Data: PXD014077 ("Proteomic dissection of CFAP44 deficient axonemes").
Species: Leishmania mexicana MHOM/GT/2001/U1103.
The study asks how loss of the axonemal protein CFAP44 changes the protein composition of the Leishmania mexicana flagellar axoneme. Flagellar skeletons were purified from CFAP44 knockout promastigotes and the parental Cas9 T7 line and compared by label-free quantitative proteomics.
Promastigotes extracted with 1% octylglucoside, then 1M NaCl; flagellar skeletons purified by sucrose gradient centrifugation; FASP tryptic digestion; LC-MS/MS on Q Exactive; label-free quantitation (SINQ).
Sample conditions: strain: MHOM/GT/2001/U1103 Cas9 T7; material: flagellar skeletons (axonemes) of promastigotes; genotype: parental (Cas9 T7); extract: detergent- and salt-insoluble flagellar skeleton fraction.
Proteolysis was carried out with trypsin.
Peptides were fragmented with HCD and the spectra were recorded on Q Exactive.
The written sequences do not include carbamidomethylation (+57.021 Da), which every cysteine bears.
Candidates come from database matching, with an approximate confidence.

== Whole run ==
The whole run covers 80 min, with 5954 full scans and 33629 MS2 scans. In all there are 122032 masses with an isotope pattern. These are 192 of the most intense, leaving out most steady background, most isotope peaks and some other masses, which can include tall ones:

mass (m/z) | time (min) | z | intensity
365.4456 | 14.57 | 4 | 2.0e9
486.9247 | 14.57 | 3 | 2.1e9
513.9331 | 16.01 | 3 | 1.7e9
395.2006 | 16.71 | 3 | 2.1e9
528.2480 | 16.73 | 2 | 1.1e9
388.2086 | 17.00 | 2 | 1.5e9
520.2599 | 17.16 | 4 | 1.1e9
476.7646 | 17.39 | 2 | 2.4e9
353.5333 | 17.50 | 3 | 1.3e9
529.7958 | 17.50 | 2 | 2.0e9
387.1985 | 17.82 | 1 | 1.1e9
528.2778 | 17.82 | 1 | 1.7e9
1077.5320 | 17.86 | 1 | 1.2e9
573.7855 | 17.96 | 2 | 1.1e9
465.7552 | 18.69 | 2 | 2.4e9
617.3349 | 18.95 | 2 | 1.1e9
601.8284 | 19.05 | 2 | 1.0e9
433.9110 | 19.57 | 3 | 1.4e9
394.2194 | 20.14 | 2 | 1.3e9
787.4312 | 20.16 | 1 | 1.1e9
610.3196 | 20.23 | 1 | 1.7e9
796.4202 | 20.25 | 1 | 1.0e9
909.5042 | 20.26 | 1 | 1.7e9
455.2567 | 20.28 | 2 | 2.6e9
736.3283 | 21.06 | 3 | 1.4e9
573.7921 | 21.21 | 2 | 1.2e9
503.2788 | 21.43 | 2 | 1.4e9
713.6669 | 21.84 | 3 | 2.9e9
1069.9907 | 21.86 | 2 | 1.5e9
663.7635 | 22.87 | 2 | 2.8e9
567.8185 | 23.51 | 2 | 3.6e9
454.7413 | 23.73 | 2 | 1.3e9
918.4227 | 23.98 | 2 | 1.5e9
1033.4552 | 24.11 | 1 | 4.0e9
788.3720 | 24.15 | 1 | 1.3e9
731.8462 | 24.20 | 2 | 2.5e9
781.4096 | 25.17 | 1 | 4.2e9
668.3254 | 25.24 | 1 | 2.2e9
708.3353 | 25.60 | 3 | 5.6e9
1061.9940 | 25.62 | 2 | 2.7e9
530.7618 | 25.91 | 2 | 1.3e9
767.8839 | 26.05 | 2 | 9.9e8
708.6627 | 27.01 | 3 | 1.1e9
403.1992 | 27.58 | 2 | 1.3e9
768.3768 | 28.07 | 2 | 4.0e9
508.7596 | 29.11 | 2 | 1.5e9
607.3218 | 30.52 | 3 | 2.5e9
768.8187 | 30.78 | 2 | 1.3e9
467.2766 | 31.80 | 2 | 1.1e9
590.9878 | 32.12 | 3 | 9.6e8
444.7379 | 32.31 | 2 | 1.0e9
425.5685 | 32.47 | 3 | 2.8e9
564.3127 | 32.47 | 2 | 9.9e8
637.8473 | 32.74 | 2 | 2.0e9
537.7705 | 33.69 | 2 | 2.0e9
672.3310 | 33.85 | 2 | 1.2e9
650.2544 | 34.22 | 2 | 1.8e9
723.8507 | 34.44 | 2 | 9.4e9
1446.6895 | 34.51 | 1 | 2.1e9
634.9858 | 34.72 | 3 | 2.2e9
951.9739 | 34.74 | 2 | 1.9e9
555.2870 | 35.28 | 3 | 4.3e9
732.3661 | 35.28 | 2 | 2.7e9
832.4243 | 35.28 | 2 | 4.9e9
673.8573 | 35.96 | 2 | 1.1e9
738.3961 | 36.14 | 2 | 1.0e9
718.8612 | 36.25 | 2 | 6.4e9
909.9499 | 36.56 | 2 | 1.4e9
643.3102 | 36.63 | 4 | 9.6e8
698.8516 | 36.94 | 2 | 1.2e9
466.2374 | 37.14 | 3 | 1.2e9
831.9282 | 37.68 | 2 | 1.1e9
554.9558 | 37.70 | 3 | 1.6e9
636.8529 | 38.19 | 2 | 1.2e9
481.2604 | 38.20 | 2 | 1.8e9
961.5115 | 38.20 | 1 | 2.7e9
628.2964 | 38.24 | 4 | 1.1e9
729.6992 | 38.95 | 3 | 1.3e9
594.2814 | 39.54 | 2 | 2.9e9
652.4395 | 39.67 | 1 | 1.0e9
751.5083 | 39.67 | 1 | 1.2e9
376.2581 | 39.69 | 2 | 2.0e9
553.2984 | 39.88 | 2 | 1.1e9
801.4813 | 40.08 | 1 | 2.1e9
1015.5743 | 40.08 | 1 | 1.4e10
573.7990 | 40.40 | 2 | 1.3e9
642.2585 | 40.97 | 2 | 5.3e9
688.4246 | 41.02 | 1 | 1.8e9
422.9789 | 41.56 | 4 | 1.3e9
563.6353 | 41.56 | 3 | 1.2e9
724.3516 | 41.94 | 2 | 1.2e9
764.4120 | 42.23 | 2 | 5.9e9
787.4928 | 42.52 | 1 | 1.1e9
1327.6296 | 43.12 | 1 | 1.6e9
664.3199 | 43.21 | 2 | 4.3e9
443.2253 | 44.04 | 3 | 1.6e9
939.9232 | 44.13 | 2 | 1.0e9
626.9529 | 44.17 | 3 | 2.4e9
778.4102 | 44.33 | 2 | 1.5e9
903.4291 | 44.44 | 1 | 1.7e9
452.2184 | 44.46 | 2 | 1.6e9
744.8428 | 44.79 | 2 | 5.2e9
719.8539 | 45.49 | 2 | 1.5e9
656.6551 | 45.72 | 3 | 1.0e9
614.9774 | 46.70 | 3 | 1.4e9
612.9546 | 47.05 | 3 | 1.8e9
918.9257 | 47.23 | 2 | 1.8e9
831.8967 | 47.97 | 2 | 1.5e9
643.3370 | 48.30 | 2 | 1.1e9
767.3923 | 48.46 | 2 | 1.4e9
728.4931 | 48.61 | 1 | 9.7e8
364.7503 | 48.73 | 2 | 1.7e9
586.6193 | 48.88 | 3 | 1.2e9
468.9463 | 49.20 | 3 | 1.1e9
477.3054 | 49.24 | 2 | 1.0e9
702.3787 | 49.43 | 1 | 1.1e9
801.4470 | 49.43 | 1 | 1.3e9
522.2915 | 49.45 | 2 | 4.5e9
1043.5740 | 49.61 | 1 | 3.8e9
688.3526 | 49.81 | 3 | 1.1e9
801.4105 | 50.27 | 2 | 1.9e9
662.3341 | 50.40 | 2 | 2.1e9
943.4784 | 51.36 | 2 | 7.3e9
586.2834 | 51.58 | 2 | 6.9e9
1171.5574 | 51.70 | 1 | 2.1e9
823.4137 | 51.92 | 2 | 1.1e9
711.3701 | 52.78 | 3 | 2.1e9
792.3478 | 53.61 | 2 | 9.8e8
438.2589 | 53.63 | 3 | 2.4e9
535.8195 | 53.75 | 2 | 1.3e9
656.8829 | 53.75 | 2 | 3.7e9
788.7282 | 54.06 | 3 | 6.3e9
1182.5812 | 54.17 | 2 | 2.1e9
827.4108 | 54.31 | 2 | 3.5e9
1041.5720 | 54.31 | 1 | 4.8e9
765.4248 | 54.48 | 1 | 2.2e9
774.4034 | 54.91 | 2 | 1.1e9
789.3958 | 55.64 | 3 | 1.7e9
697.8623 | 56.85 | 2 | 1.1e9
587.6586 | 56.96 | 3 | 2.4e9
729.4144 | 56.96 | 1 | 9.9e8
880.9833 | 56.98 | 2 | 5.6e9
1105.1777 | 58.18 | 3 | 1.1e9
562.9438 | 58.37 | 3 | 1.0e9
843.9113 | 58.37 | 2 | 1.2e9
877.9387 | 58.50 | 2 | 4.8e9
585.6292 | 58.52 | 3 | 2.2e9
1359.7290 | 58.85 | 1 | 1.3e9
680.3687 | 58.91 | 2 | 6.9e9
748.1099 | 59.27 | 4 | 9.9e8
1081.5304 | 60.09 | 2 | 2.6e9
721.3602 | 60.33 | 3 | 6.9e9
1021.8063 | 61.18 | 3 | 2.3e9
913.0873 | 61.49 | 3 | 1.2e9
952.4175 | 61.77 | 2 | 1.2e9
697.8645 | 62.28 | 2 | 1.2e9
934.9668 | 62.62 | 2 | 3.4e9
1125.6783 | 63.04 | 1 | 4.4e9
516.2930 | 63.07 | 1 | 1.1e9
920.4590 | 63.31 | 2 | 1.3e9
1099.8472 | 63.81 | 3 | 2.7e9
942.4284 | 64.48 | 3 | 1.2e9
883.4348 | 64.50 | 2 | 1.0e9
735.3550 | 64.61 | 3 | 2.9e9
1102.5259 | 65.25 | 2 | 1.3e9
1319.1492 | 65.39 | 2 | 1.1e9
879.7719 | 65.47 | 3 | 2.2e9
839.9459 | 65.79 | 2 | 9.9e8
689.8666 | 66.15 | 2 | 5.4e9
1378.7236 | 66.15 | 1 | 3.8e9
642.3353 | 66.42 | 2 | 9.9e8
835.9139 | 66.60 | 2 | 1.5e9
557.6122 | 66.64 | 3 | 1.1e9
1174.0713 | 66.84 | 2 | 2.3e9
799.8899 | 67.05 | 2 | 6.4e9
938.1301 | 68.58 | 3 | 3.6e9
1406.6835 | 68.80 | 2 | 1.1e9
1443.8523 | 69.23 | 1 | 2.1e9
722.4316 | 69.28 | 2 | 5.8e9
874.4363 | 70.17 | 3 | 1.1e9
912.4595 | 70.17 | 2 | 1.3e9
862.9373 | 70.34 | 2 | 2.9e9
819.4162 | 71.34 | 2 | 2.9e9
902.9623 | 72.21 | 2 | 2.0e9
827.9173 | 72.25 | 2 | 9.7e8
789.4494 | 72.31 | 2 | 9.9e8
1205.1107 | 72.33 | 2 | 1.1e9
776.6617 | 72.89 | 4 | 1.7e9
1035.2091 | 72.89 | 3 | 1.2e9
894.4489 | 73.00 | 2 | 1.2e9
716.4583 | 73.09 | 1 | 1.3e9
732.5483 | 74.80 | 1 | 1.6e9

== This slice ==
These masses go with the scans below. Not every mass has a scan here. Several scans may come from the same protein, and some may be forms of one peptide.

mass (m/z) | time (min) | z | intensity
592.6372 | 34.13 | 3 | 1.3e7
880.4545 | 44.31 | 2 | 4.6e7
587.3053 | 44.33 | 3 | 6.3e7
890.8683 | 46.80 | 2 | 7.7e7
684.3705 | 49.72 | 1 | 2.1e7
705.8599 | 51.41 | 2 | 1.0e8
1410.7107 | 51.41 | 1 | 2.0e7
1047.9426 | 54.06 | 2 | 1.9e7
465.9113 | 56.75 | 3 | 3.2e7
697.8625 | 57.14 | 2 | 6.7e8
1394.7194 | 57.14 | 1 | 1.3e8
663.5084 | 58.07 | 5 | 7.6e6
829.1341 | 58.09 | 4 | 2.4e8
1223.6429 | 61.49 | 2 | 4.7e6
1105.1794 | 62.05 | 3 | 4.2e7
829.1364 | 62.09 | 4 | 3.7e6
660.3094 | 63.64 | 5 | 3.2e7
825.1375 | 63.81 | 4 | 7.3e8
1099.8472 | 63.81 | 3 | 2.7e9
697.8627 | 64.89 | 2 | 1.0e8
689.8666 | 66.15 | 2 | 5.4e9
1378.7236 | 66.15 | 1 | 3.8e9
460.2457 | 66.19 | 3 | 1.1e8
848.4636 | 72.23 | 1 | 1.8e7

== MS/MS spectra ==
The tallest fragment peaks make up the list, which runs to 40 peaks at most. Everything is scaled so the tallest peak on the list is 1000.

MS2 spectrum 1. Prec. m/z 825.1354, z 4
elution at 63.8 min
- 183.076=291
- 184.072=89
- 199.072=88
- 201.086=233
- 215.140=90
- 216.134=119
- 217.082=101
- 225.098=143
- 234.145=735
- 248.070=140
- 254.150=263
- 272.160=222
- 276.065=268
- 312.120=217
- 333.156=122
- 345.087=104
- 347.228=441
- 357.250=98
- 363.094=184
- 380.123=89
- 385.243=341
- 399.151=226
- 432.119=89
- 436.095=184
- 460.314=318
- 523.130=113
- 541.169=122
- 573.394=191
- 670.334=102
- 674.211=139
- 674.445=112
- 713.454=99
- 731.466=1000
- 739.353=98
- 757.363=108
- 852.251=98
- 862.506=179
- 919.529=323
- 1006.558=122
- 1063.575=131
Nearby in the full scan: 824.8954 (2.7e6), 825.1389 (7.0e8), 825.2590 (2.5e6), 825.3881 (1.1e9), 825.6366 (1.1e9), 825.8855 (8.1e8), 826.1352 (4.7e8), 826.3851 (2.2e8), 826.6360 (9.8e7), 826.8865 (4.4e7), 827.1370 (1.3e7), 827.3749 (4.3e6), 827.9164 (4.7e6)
Best hit: EAESCDCLQGFQLSHSLGGGTGSGMGTLLISK
Confidence: very likely
Protein: Tubulin beta chain (LMXM_32_0794, E9B3R4)
Fragment ions: 731.466 (y7) | 234.145 (y2) | 347.228 (y3) | 385.243 (internal GTLL) | 919.529 (y9) | 460.314 (y4) | 183.076 (b2-H2O) | 276.065 (internal CD) | 254.150 (internal GTL-H2O) | 201.086 (b2) | 399.151 (b4-H2O) | 272.160 (internal GTL) | 312.120 (b3-H2O) | 573.394 (y5) | 436.095 (internal CDC) | 363.094 (internal SCD) | 862.506 (y8) | 225.098 (internal SH) | 248.070 (internal SC) | 674.211 (b6-H2O) | 1063.575 (y11) | 333.156 (internal QGF) | 1006.558 (y10) | 216.134 (y2-H2O) | 523.130 (internal SCDC) | 674.445 (y6) | 345.087 (internal SCD-H2O) | 217.082 (internal ES) | 713.454 (y7-H2O) | 852.251 (b7) | 215.140 (internal TL) | 199.072 (internal ES-H2O)

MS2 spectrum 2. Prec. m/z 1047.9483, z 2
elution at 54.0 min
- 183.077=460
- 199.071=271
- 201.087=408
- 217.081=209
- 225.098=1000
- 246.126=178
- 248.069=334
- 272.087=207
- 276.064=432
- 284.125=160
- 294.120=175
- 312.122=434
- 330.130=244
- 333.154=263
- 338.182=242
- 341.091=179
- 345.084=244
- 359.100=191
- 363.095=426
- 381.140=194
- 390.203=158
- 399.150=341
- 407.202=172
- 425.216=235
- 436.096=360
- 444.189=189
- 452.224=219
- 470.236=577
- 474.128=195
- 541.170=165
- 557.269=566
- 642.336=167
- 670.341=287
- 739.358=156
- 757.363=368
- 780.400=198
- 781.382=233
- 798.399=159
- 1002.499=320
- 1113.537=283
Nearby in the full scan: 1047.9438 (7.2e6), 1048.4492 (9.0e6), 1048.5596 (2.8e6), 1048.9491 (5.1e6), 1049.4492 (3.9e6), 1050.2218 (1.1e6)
Best hit: EAESCDCLQGFQLSHSLGG
Confidence: very likely
Protein: Tubulin beta chain (LMXM_32_0794, E9B3R4)
Fragment ions: 225.098 (internal SH) | 470.236 (y5) | 557.269 (y6) | 183.077 (b2-H2O) | 312.122 (b3-H2O) | 276.064 (internal CD) | 363.095 (internal SCD) | 201.087 (b2) | 436.096 (internal CDC) | 399.150 (b4-H2O) | 248.069 (internal SC) | 1002.499 (y10) | 1113.537 (y11-NH3) | 199.071 (internal ES-H2O) | 333.154 (internal QGF) | 345.084 (internal SCD-H2O) | 330.130 (b3) | 338.182 (internal LSH) | 425.216 (internal LSHS) | 781.382 (y8-NH3) | 452.224 (y5-H2O) | 217.081 (internal ES) | 780.400 (y8-H2O)

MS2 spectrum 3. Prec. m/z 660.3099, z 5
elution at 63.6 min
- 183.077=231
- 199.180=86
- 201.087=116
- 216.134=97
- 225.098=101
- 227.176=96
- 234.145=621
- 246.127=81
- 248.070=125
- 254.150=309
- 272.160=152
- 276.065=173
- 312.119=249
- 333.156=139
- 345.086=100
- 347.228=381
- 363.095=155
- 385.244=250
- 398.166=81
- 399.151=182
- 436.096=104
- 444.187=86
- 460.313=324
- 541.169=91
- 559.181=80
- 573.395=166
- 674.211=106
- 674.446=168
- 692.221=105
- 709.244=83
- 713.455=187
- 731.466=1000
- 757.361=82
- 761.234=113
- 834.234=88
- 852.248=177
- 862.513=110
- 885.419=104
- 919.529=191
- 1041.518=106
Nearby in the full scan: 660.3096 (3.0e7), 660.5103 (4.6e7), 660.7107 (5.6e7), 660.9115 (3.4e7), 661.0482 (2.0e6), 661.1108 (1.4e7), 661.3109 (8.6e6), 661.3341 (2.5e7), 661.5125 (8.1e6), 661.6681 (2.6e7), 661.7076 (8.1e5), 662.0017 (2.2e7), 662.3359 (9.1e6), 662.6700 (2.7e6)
The same neutral mass as scan 1, at another charge and at about the same time. Shared peaks include scan 1's y2, y3, y4, y5, y6, y7, y8 and y9.
Best hit: EAESCDCLQGFQLSHSLGGGTGSGMGTLLISK
Confidence: very likely
Protein: Tubulin beta chain (LMXM_32_0794, E9B3R4)
Fragment ions: 731.466 (y7) | 234.145 (y2) | 347.228 (y3) | 460.313 (y4) | 254.150 (internal GTL-H2O) | 385.244 (internal GTLL) | 312.119 (b3-H2O) | 183.077 (b2-H2O) | 919.529 (y9) | 713.455 (y7-H2O) | 399.151 (b4-H2O) | 852.248 (b7) | 276.065 (internal CD) | 674.446 (y6) | 573.395 (y5) | 363.095 (internal SCD) | 272.160 (internal GTL) | 333.156 (internal QGF) | 248.070 (internal SC) | 201.087 (b2) | 862.513 (y8) | 674.211 (b6-H2O) | 692.221 (b6) | 436.096 (internal CDC) | 225.098 (internal SH) | 345.086 (internal SCD-H2O) | 216.134 (y2-H2O) | 227.176 (internal LL) | 834.234 (b7-H2O) | 199.180 (internal LL-CO) | 559.181 (b5-H2O)

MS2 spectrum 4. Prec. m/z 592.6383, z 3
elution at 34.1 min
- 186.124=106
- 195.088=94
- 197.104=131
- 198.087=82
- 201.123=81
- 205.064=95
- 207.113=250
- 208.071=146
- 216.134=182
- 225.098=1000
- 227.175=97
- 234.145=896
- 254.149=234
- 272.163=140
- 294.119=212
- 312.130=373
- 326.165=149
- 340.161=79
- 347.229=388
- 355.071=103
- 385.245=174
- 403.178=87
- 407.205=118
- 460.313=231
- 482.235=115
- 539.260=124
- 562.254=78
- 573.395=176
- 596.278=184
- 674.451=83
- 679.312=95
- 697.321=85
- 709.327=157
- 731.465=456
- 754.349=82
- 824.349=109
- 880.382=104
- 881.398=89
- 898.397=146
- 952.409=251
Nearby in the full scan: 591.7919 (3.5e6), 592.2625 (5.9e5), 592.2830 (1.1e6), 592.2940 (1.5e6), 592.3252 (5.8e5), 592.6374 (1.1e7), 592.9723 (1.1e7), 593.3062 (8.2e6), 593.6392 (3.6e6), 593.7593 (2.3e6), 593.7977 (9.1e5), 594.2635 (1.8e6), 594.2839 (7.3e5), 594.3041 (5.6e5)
Relative to scan 1, the neutral mass is about 1521.62 Da lighter. Recurring here: that scan's y2, y3, y4, y5, y6 and y7.
Best hit: SHSLGGGTGSGM[+15.9949]GTLLISK
Confidence: near certain
Protein: Tubulin beta chain (LMXM_32_0794, E9B3R4)
Fragment ions: 225.098 (b2) | 234.145 (y2) | 731.465 (y7) | 347.229 (y3) | 312.130 (b3) | 460.313 (y4) | 294.119 (b3-H2O) | 596.278 (b7) | 216.134 (y2-H2O) | 573.395 (y5) | 385.245 (internal GTLL) | 898.397 (b11) | 197.104 (a2) | 539.260 (b6) | 407.205 (b4-H2O) | 482.235 (b5) | 880.382 (b11-H2O) | 227.175 (internal LL) | 679.312 (b8-H2O) | 205.064 (internal GM[+15.9949]) | 697.321 (b8) | 674.451 (y6) | 754.349 (b9) | 201.123 (internal SL) | 340.161 (b8-H2O(2+))

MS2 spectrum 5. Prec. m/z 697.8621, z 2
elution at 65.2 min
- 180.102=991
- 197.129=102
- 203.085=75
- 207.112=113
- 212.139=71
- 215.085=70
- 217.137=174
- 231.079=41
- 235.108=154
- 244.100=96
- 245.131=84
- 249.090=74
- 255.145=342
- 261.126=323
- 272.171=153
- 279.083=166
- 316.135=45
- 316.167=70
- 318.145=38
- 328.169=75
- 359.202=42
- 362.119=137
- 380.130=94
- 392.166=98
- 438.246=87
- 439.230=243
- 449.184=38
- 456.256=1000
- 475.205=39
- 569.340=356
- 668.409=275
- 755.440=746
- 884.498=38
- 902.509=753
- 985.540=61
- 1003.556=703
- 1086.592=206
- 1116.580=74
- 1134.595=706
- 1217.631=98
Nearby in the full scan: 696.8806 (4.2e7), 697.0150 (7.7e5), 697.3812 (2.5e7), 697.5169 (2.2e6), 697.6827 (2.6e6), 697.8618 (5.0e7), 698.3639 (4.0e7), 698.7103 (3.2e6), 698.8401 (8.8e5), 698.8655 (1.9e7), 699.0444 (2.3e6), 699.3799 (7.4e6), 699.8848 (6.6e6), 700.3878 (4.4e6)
Best hit: IM[+15.9949]MTFSVIPSPR
Confidence: near certain
Protein: Tubulin beta chain (LMXM_32_0794, E9B3R4)
Fragment ions: 456.256 (y4) | 902.509 (y8) | 755.440 (y7) | 1134.595 (y10) | 1003.556 (y9) | 569.340 (y5) | 255.145 (y2-NH3) | 261.126 (b2) | 668.409 (y6) | 439.230 (y4-NH3) | 279.083 (internal M[+15.9949]M) | 235.108 (internal FS) | 272.171 (y2) | 362.119 (internal M[+15.9949]MT-H2O) | 207.112 (internal FS-CO) | 197.129 (b2-CH4SO) | 1217.631 (y11-CH4SO) | 392.166 (b3) | 380.130 (internal M[+15.9949]MT) | 438.246 (y4-H2O) | 328.169 (b3-CH4SO) | 1116.580 (y10-H2O) | 985.540 (y9-H2O) | 359.202 (y3) | 475.205 (b4-H2O) | 884.498 (y8-H2O)

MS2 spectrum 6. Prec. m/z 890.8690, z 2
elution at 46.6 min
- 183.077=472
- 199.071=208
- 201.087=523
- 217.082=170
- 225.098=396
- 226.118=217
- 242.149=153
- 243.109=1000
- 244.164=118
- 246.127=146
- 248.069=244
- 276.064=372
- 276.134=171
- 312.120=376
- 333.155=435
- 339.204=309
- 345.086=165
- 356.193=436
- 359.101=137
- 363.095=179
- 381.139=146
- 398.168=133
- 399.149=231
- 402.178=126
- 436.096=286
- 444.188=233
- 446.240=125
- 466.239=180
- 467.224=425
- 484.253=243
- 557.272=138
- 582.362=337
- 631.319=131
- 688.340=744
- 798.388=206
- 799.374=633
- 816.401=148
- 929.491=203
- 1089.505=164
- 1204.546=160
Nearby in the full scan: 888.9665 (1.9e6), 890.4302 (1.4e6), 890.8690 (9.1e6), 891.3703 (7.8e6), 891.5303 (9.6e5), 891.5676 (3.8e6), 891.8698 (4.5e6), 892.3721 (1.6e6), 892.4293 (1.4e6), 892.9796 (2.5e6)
Relative to scan 2, this peptide measures about 314.16 Da lighter. Shared peaks include scan 2's b2. Moved by the same mass: scan 2's y6 to 243.109 (y2 here), y10 to 688.340 (y6 here).
Best hit: EAESCDCLQGFQLSH
Confidence: near certain
Protein: Tubulin beta chain (LMXM_32_0794, E9B3R4)
Fragment ions: 243.109 (y2) | 688.340 (y6) | 799.374 (y7-NH3) | 201.087 (b2) | 183.077 (b2-H2O) | 356.193 (y3) | 333.155 (internal QGF) | 467.224 (y4-NH3) | 225.098 (y2-H2O) | 312.120 (b3-H2O) | 276.064 (internal CD) | 436.096 (internal CDC) | 248.069 (internal SC) | 484.253 (y4) | 399.149 (b4-H2O) | 199.071 (internal ES-H2O) | 798.388 (y7-H2O) | 929.491 (y8) | 466.239 (y4-H2O) | 363.095 (internal SCD) | 276.134 (internal FQ) | 217.082 (internal ES) | 345.086 (internal SCD-H2O) | 1089.505 (y9) | 1204.546 (y10) | 242.149 (internal LQ) | 816.401 (y7) | 631.319 (y5) | 402.178 (internal CLQ) | 446.240 (internal LQGF)

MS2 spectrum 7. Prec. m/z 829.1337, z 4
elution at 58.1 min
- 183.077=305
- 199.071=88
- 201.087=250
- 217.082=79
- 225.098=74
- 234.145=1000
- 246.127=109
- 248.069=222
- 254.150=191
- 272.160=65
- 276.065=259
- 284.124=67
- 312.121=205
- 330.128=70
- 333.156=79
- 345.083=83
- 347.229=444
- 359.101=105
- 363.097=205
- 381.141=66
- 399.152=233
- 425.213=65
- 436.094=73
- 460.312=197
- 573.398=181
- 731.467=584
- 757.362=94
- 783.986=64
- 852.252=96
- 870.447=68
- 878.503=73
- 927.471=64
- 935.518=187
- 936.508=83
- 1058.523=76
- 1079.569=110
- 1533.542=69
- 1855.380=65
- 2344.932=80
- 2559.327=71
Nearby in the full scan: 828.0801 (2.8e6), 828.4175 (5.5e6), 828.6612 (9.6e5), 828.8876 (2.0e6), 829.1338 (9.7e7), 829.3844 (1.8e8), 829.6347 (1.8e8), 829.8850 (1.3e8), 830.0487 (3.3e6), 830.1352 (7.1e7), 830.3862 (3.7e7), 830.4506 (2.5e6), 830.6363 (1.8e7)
Compared with scan 3, this peptide measures about 15.99 Da heavier. Recurring here: that scan's b2, b7, y2, y3, y4, y5 and y7. Shifted by that mass: that scan's y8 to 878.503, y9 to 935.518.
Best hit: EAESCDCLQGFQLSHSLGGGTGSGM[+15.9949]GTLLISK
Confidence: very likely
Protein: Tubulin beta chain (LMXM_32_0794, E9B3R4)
Fragment ions: 234.145 (y2) | 731.467 (y7) | 347.229 (y3) | 183.077 (b2-H2O) | 276.065 (internal CD) | 201.087 (b2) | 399.152 (b4-H2O) | 248.069 (internal SC) | 363.097 (internal SCD) | 312.121 (b3-H2O) | 460.312 (y4) | 254.150 (internal GTL-H2O) | 935.518 (y9) | 573.398 (y5) | 1079.569 (y11) | 852.252 (b7) | 199.071 (internal ES-H2O) | 345.083 (internal SCD-H2O) | 333.156 (internal QGF) | 217.082 (internal ES) | 225.098 (internal SH) | 436.094 (internal CDC) | 878.503 (y8) | 330.128 (b3) | 272.160 (internal GTL) | 425.213 (internal LSHS)

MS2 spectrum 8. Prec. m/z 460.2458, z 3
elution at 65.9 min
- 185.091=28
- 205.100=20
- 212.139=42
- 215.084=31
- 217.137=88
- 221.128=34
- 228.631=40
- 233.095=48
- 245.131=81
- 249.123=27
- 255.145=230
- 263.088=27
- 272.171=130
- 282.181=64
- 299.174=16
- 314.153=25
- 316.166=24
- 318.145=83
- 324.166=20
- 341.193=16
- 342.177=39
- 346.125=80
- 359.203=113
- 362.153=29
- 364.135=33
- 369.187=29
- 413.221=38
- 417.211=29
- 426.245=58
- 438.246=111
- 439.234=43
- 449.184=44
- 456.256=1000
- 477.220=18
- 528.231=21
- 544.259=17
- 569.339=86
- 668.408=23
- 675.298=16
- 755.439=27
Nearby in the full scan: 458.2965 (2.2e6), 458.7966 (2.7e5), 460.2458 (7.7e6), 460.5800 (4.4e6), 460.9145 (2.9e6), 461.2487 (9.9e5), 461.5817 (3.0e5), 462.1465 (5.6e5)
Compared with scan 5, the neutral mass is about 15.99 Da lighter. The peaks in common include scan 5's y2, y3, y4, y5, y6 and y7. Shifted by that mass: that scan's b2 to 245.131.
Best hit: IMMTFSVIPSPR
Confidence: near certain
Protein: Tubulin beta chain (LMXM_32_0794, E9B3R4)
Fragment ions: 456.256 (y4) | 255.145 (y2-NH3) | 272.171 (y2) | 359.203 (y3) | 438.246 (y4-H2O) | 217.137 (a2) | 569.339 (y5) | 245.131 (b2) | 346.125 (internal MMT-H2O) | 233.095 (internal MT) | 439.234 (y4-NH3) | 228.631 (y4(2+)) | 342.177 (y3-NH3) | 221.128 (internal TF-CO) | 364.135 (internal MMT) | 215.084 (internal MT-H2O) | 185.091 (internal PS) | 263.088 (internal MM) | 249.123 (internal TF) | 755.439 (y7) | 668.408 (y6) | 205.100 (internal MT-CO) | 477.220 (b4) | 341.193 (y3-H2O)

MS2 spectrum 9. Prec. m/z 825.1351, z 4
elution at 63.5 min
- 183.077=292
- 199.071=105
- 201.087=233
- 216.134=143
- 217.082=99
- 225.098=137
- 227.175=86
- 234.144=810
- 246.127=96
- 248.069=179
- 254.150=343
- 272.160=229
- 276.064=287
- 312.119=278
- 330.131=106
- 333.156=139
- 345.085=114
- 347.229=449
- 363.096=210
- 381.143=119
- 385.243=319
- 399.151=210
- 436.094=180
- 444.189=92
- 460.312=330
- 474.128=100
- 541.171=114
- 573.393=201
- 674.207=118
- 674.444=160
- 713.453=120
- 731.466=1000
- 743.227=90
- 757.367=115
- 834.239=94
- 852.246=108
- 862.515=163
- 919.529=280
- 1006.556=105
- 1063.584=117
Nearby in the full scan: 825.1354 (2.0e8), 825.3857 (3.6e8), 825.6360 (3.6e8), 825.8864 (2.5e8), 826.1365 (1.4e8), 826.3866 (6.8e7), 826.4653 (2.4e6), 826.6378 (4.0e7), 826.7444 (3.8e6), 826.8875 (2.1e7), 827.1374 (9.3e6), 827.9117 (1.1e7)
Same precursor as scan 1 and at about the same time. The peaks in common include that scan's y4, y5, y6, y7, y8, y9, y10 and y11.
Best hit: EAESCDCLQGFQLSHSLGGGTGSGMGTLLISK
Confidence: very likely
Protein: Tubulin beta chain (LMXM_32_0794, E9B3R4)
Fragment ions: 731.466 (y7) | 234.144 (y2) | 347.229 (y3) | 254.150 (internal GTL-H2O) | 460.312 (y4) | 385.243 (internal GTLL) | 183.077 (b2-H2O) | 276.064 (internal CD) | 919.529 (y9) | 312.119 (b3-H2O) | 201.087 (b2) | 272.160 (internal GTL) | 363.096 (internal SCD) | 399.151 (b4-H2O) | 573.393 (y5) | 436.094 (internal CDC) | 248.069 (internal SC) | 862.515 (y8) | 674.444 (y6) | 216.134 (y2-H2O) | 333.156 (internal QGF) | 225.098 (internal SH) | 713.453 (y7-H2O) | 674.207 (b6-H2O) | 1063.584 (y11) | 345.085 (internal SCD-H2O) | 852.246 (b7) | 330.131 (b3) | 199.071 (internal ES-H2O) | 1006.556 (y10) | 217.082 (internal ES) | 834.239 (b7-H2O) | 227.175 (internal LL)

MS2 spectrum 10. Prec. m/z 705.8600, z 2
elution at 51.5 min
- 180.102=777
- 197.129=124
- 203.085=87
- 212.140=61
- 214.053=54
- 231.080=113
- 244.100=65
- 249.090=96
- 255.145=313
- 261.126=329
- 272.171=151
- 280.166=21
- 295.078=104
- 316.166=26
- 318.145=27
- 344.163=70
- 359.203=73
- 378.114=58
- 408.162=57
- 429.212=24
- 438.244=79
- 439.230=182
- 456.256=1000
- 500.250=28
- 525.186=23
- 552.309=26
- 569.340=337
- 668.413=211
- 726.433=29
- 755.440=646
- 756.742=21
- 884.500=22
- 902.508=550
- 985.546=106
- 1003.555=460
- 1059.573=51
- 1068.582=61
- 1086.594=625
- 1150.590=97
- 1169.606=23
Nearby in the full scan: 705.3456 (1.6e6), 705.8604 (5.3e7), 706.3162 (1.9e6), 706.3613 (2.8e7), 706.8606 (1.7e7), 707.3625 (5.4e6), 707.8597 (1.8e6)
Compared with scan 5, the neutral mass is about 16.00 Da heavier. The peaks in common include scan 5's y2, y3, y4, y5, y6, y7, y8 and y9. Moved by the same mass: scan 5's b3 to 408.162, y10 to 1150.590.
Best hit: IM[+15.9949]M[+15.9949]TFSVIPSPR
Confidence: near certain
Protein: Tubulin beta chain (LMXM_32_0794, E9B3R4)
Fragment ions: 456.256 (y4) | 755.440 (y7) | 1086.594 (y10-CH4SO) | 902.508 (y8) | 1003.555 (y9) | 569.340 (y5) | 261.126 (b2) | 255.145 (y2-NH3) | 668.413 (y6) | 439.230 (y4-NH3) | 272.171 (y2) | 197.129 (b2-CH4SO) | 231.080 (internal M[+15.9949]T-H2O) | 985.546 (y9-H2O) | 295.078 (internal M[+15.9949]M[+15.9949]) | 1150.590 (y10) | 249.090 (internal M[+15.9949]T) | 438.244 (y4-H2O) | 359.203 (y3) | 344.163 (b3-CH4SO) | 408.162 (b3) | 552.309 (y5-NH3) | 884.500 (y8-H2O)

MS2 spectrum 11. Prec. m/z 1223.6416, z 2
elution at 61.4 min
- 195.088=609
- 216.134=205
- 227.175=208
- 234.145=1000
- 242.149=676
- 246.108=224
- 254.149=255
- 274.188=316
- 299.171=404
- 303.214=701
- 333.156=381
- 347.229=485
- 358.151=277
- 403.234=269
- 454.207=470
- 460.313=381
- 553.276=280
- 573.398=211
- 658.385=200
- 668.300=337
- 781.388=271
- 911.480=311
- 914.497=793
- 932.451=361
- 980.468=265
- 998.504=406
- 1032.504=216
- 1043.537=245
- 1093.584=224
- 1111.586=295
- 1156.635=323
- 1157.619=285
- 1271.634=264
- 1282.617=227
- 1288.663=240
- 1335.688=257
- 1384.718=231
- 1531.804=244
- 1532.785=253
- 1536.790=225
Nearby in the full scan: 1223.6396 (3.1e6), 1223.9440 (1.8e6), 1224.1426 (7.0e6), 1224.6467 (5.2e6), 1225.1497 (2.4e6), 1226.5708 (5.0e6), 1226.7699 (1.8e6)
Against scan 9, this peptide measures about 851.24 Da lighter. Recurring here: scan 9's y2, y3, y4 and y5.
Best hit: LQGFQLSHSLGGGTGSGMGTLLISK
Confidence: very likely
Protein: Tubulin beta chain (LMXM_32_0794, E9B3R4)
Fragment ions: 234.145 (y2) | 242.149 (b2) | 347.229 (y3) | 998.504 (b9) | 299.171 (b3) | 333.156 (internal QGF) | 460.313 (y4) | 911.480 (b8) | 1111.586 (b10) | 1335.688 (y15) | 246.108 (internal TGS) | 1093.584 (b10-H2O) | 573.398 (y5) | 216.134 (y2-H2O)

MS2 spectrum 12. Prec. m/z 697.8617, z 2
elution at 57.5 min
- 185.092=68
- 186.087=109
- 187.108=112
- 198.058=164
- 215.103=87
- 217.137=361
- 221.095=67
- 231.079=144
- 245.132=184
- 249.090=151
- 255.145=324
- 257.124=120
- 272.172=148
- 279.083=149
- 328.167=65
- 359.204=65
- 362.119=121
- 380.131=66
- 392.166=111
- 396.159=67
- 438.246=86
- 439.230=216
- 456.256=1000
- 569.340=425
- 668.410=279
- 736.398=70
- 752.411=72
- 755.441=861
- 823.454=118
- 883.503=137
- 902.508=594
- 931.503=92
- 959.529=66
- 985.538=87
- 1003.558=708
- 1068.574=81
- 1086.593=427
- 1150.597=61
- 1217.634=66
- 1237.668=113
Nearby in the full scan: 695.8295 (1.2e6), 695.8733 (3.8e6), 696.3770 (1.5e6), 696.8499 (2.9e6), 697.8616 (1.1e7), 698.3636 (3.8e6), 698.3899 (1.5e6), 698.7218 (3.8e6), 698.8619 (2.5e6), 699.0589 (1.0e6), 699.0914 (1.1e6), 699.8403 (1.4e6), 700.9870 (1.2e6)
Same precursor as scan 5, but 8 min earlier. A modification may sit on another residue here, which would move the fragments between the two sites. The peaks in common include that scan's y2, y3, y4, y5, y6, y7, y8 and y9.
Best hit: IMM[+15.9949]TFSVIPSPR
Confidence: near certain
Protein: Tubulin beta chain (LMXM_32_0794, E9B3R4)
Fragment ions: 456.256 (y4) | 755.441 (y7) | 1003.558 (y9) | 902.508 (y8) | 1086.593 (y10-CH4SO) | 569.340 (y5) | 217.137 (a2) | 255.145 (y2-NH3) | 668.410 (y6) | 439.230 (y4-NH3) | 245.132 (b2) | 249.090 (internal M[+15.9949]T) | 279.083 (internal MM[+15.9949]) | 272.172 (y2) | 231.079 (internal M[+15.9949]T-H2O) | 362.119 (internal MM[+15.9949]T-H2O) | 187.108 (internal SV) | 392.166 (b3) | 985.538 (y9-H2O) | 438.246 (y4-H2O) | 185.092 (internal PS) | 221.095 (internal M[+15.9949]T-CO) | 396.159 (internal M[+15.9949]TF) | 1217.634 (y11-CH4SO) | 380.131 (internal MM[+15.9949]T) | 359.204 (y3) | 328.167 (b3-CH4SO) | 1150.597 (y10)

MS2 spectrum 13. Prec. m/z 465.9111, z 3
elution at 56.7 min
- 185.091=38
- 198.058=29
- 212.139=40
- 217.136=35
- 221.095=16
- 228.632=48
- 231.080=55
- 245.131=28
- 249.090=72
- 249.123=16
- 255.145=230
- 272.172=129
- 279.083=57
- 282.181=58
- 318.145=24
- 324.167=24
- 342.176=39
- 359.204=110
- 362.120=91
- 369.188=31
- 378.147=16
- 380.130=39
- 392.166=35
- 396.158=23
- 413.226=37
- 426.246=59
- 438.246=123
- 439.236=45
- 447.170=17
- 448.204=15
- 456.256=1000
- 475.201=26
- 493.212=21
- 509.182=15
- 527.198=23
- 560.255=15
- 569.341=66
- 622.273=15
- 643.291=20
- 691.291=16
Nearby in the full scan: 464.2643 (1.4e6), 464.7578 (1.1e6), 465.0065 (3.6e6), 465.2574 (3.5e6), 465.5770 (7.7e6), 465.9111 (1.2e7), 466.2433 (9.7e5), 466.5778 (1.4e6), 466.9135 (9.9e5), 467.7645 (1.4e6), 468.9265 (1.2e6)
Best hit: IMM[+15.9949]TFSVIPSPR picked at isotope +1
Confidence: very likely
Other candidates: IM[+15.9949]MTFSVIPSPR picked at isotope +1 [long shot]
Localization is not certain.
Protein: Tubulin beta chain (LMXM_32_0794, E9B3R4)
Fragment ions for the first candidate: 456.256 (y4) | 255.145 (y2-NH3) | 272.172 (y2) | 438.246 (y4-H2O) | 359.204 (y3) | 362.120 (internal MM[+15.9949]T-H2O) | 249.090 (internal M[+15.9949]T) | 569.341 (y5) | 279.083 (internal MM[+15.9949]) | 231.080 (internal M[+15.9949]T-H2O) | 228.632 (y4(2+)) | 342.176 (y3-NH3) | 380.130 (internal MM[+15.9949]T) | 185.091 (internal PS) | 392.166 (b3) | 217.136 (a2) | 245.131 (b2) | 475.201 (b4-H2O) | 396.158 (internal M[+15.9949]TF) | 527.198 (internal MM[+15.9949]TF) | 493.212 (b4) | 221.095 (internal M[+15.9949]T-CO) | 378.147 (internal M[+15.9949]TF-H2O) | 249.123 (internal TF) | 622.273 (b5-H2O)

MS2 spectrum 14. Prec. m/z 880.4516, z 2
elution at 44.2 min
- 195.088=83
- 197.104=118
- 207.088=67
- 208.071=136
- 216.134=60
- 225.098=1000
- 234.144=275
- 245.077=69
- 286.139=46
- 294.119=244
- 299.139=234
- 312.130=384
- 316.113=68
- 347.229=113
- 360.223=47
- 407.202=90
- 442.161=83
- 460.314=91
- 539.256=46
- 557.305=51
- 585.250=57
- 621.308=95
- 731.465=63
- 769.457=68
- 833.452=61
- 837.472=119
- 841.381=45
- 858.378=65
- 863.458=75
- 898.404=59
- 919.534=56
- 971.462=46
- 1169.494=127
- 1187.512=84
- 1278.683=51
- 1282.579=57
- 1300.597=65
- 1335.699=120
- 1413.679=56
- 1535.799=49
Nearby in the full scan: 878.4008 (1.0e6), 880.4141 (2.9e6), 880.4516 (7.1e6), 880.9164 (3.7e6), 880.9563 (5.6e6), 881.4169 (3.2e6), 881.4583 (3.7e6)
Relative to scan 4, the neutral mass is about 16.00 Da lighter. Recurring here: scan 4's b2, b3, b6, b11, y2, y3, y4 and y7.
Best hit: SHSLGGGTGSGMGTLLISK
Confidence: near certain
Protein: Tubulin beta chain (LMXM_32_0794, E9B3R4)
Fragment ions: 225.098 (b2) | 312.130 (b3) | 234.144 (y2) | 294.119 (b3-H2O) | 1169.494 (b14-H2O) | 1335.699 (y15) | 197.104 (a2) | 347.229 (y3) | 460.314 (y4) | 407.202 (b4-H2O) | 1187.512 (b14) | 207.088 (b2-H2O) | 1300.597 (b15) | 731.465 (y7) | 216.134 (y2-H2O) | 898.404 (b11) | 1282.579 (b15-H2O) | 585.250 (b14-H2O(2+)) | 919.534 (y9) | 1413.679 (b16) | 1278.683 (y14) | 1535.799 (y17) | 539.256 (b6) | 841.381 (b10)

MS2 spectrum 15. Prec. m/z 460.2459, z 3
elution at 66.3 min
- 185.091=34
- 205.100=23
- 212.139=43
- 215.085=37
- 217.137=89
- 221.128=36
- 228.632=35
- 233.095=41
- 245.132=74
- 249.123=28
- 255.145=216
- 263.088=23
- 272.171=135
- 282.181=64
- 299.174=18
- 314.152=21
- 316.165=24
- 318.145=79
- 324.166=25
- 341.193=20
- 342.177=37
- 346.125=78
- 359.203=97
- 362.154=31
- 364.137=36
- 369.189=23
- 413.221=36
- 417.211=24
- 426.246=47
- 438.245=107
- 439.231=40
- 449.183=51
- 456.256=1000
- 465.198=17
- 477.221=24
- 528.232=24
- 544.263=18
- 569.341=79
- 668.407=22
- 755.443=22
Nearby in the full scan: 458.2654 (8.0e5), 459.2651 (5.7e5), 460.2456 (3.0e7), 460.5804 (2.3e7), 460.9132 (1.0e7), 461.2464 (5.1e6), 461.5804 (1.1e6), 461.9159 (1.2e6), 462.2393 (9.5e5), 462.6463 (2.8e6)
Same precursor as scan 8 and at about the same time. Recurring here: scan 8's b4, y2, y3, y4, y4(2+), y5, y6 and y7.
Best hit: IMMTFSVIPSPR
Confidence: near certain
Protein: Tubulin beta chain (LMXM_32_0794, E9B3R4)
Fragment ions: 456.256 (y4) | 255.145 (y2-NH3) | 272.171 (y2) | 438.245 (y4-H2O) | 359.203 (y3) | 217.137 (a2) | 569.341 (y5) | 346.125 (internal MMT-H2O) | 245.132 (b2) | 233.095 (internal MT) | 439.231 (y4-NH3) | 342.177 (y3-NH3) | 215.085 (internal MT-H2O) | 221.128 (internal TF-CO) | 364.137 (internal MMT) | 228.632 (y4(2+)) | 185.091 (internal PS) | 249.123 (internal TF) | 477.221 (b4) | 263.088 (internal MM) | 205.100 (internal MT-CO) | 668.407 (y6) | 755.443 (y7) | 341.193 (y3-H2O)

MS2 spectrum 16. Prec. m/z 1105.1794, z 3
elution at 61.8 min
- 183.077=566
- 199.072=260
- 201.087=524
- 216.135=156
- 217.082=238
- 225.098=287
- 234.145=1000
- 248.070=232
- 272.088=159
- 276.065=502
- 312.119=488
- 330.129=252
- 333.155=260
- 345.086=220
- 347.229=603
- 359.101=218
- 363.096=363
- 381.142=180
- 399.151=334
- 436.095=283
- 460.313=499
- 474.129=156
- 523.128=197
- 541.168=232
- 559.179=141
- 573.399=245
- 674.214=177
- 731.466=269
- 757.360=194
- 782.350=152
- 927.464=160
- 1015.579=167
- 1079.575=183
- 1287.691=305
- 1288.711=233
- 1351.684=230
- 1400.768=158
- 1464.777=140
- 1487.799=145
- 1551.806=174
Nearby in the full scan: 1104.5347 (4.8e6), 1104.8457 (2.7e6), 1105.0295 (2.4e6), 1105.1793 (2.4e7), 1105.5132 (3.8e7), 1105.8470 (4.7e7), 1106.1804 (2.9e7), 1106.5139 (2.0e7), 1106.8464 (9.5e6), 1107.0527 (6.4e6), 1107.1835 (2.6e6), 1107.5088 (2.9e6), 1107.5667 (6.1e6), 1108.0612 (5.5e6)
The same neutral mass as scan 7, at another charge, but 4 min later. Shared peaks include scan 7's b2, b3, y2, y3, y4, y5, y7 and y11.
Best hit: EAESCDCLQGFQLSHSLGGGTGSGM[+15.9949]GTLLISK
Confidence: very likely
Protein: Tubulin beta chain (LMXM_32_0794, E9B3R4)
Fragment ions: 234.145 (y2) | 347.229 (y3) | 183.077 (b2-H2O) | 201.087 (b2) | 276.065 (internal CD) | 460.313 (y4) | 312.119 (b3-H2O) | 363.096 (internal SCD) | 399.151 (b4-H2O) | 1287.691 (y15-CH4SO) | 225.098 (internal SH) | 436.095 (internal CDC) | 731.466 (y7) | 199.072 (internal ES-H2O) | 333.155 (internal QGF) | 330.129 (b3) | 573.399 (y5) | 217.082 (internal ES) | 248.070 (internal SC) | 1351.684 (y15) | 345.086 (internal SCD-H2O) | 523.128 (internal SCDC) | 1079.575 (y11) | 674.214 (b6-H2O) | 1551.806 (y17) | 1015.579 (y11-CH4SO) | 1400.768 (y16-CH4SO) | 216.135 (y2-H2O) | 1487.799 (y17-CH4SO) | 559.179 (b5-H2O) | 1464.777 (y16)

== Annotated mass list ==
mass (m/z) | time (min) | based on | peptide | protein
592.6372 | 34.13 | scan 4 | SHSLGGGTGSGM[+15.9949]GTLLISK | Tubulin beta chain (E9B3R4)
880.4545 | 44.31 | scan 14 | SHSLGGGTGSGMGTLLISK | Tubulin beta chain (E9B3R4)
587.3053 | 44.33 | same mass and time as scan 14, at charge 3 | SHSLGGGTGSGMGTLLISK | Tubulin beta chain (E9B3R4)
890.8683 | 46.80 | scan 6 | EAESCDCLQGFQLSH | Tubulin beta chain (E9B3R4)
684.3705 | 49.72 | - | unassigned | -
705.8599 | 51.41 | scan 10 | IM[+15.9949]M[+15.9949]TFSVIPSPR | Tubulin beta chain (E9B3R4)
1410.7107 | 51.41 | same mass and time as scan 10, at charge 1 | IM[+15.9949]M[+15.9949]TFSVIPSPR | Tubulin beta chain (E9B3R4)
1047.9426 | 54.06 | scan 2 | EAESCDCLQGFQLSHSLGG | Tubulin beta chain (E9B3R4)
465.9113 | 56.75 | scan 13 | IMM[+15.9949]TFSVIPSPR picked at isotope +1 (site uncertain) | Tubulin beta chain (E9B3R4)
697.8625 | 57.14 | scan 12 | IMM[+15.9949]TFSVIPSPR | Tubulin beta chain (E9B3R4)
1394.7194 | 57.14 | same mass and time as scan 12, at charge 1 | IMM[+15.9949]TFSVIPSPR | Tubulin beta chain (E9B3R4)
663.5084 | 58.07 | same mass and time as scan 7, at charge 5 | EAESCDCLQGFQLSHSLGGGTGSGM[+15.9949]GTLLISK | Tubulin beta chain (E9B3R4)
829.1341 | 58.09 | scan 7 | EAESCDCLQGFQLSHSLGGGTGSGM[+15.9949]GTLLISK | Tubulin beta chain (E9B3R4)
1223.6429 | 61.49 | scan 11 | LQGFQLSHSLGGGTGSGMGTLLISK | Tubulin beta chain (E9B3R4)
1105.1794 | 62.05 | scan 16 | EAESCDCLQGFQLSHSLGGGTGSGM[+15.9949]GTLLISK | Tubulin beta chain (E9B3R4)
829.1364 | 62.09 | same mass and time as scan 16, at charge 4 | EAESCDCLQGFQLSHSLGGGTGSGM[+15.9949]GTLLISK | Tubulin beta chain (E9B3R4)
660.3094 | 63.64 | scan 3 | EAESCDCLQGFQLSHSLGGGTGSGMGTLLISK | Tubulin beta chain (E9B3R4)
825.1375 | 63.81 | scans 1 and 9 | EAESCDCLQGFQLSHSLGGGTGSGMGTLLISK | Tubulin beta chain (E9B3R4)
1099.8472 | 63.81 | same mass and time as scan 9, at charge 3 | EAESCDCLQGFQLSHSLGGGTGSGMGTLLISK | Tubulin beta chain (E9B3R4)
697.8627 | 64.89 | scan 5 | IM[+15.9949]MTFSVIPSPR | Tubulin beta chain (E9B3R4)
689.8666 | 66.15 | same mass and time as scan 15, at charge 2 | IMMTFSVIPSPR | Tubulin beta chain (E9B3R4)
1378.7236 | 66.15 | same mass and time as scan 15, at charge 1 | IMMTFSVIPSPR | Tubulin beta chain (E9B3R4)
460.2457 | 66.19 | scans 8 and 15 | IMMTFSVIPSPR | Tubulin beta chain (E9B3R4)
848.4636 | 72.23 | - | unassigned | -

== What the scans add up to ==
- Scans 1, 2, 3, 4, 5, 6, 7, 8, 9, 10, 11, 12, 13, 14, 15 and 16: 6 peptides of Tubulin beta chain (LMXM_32_0794, E9B3R4). These scans cover residues 173-204 and 213-224 of its 493 residues.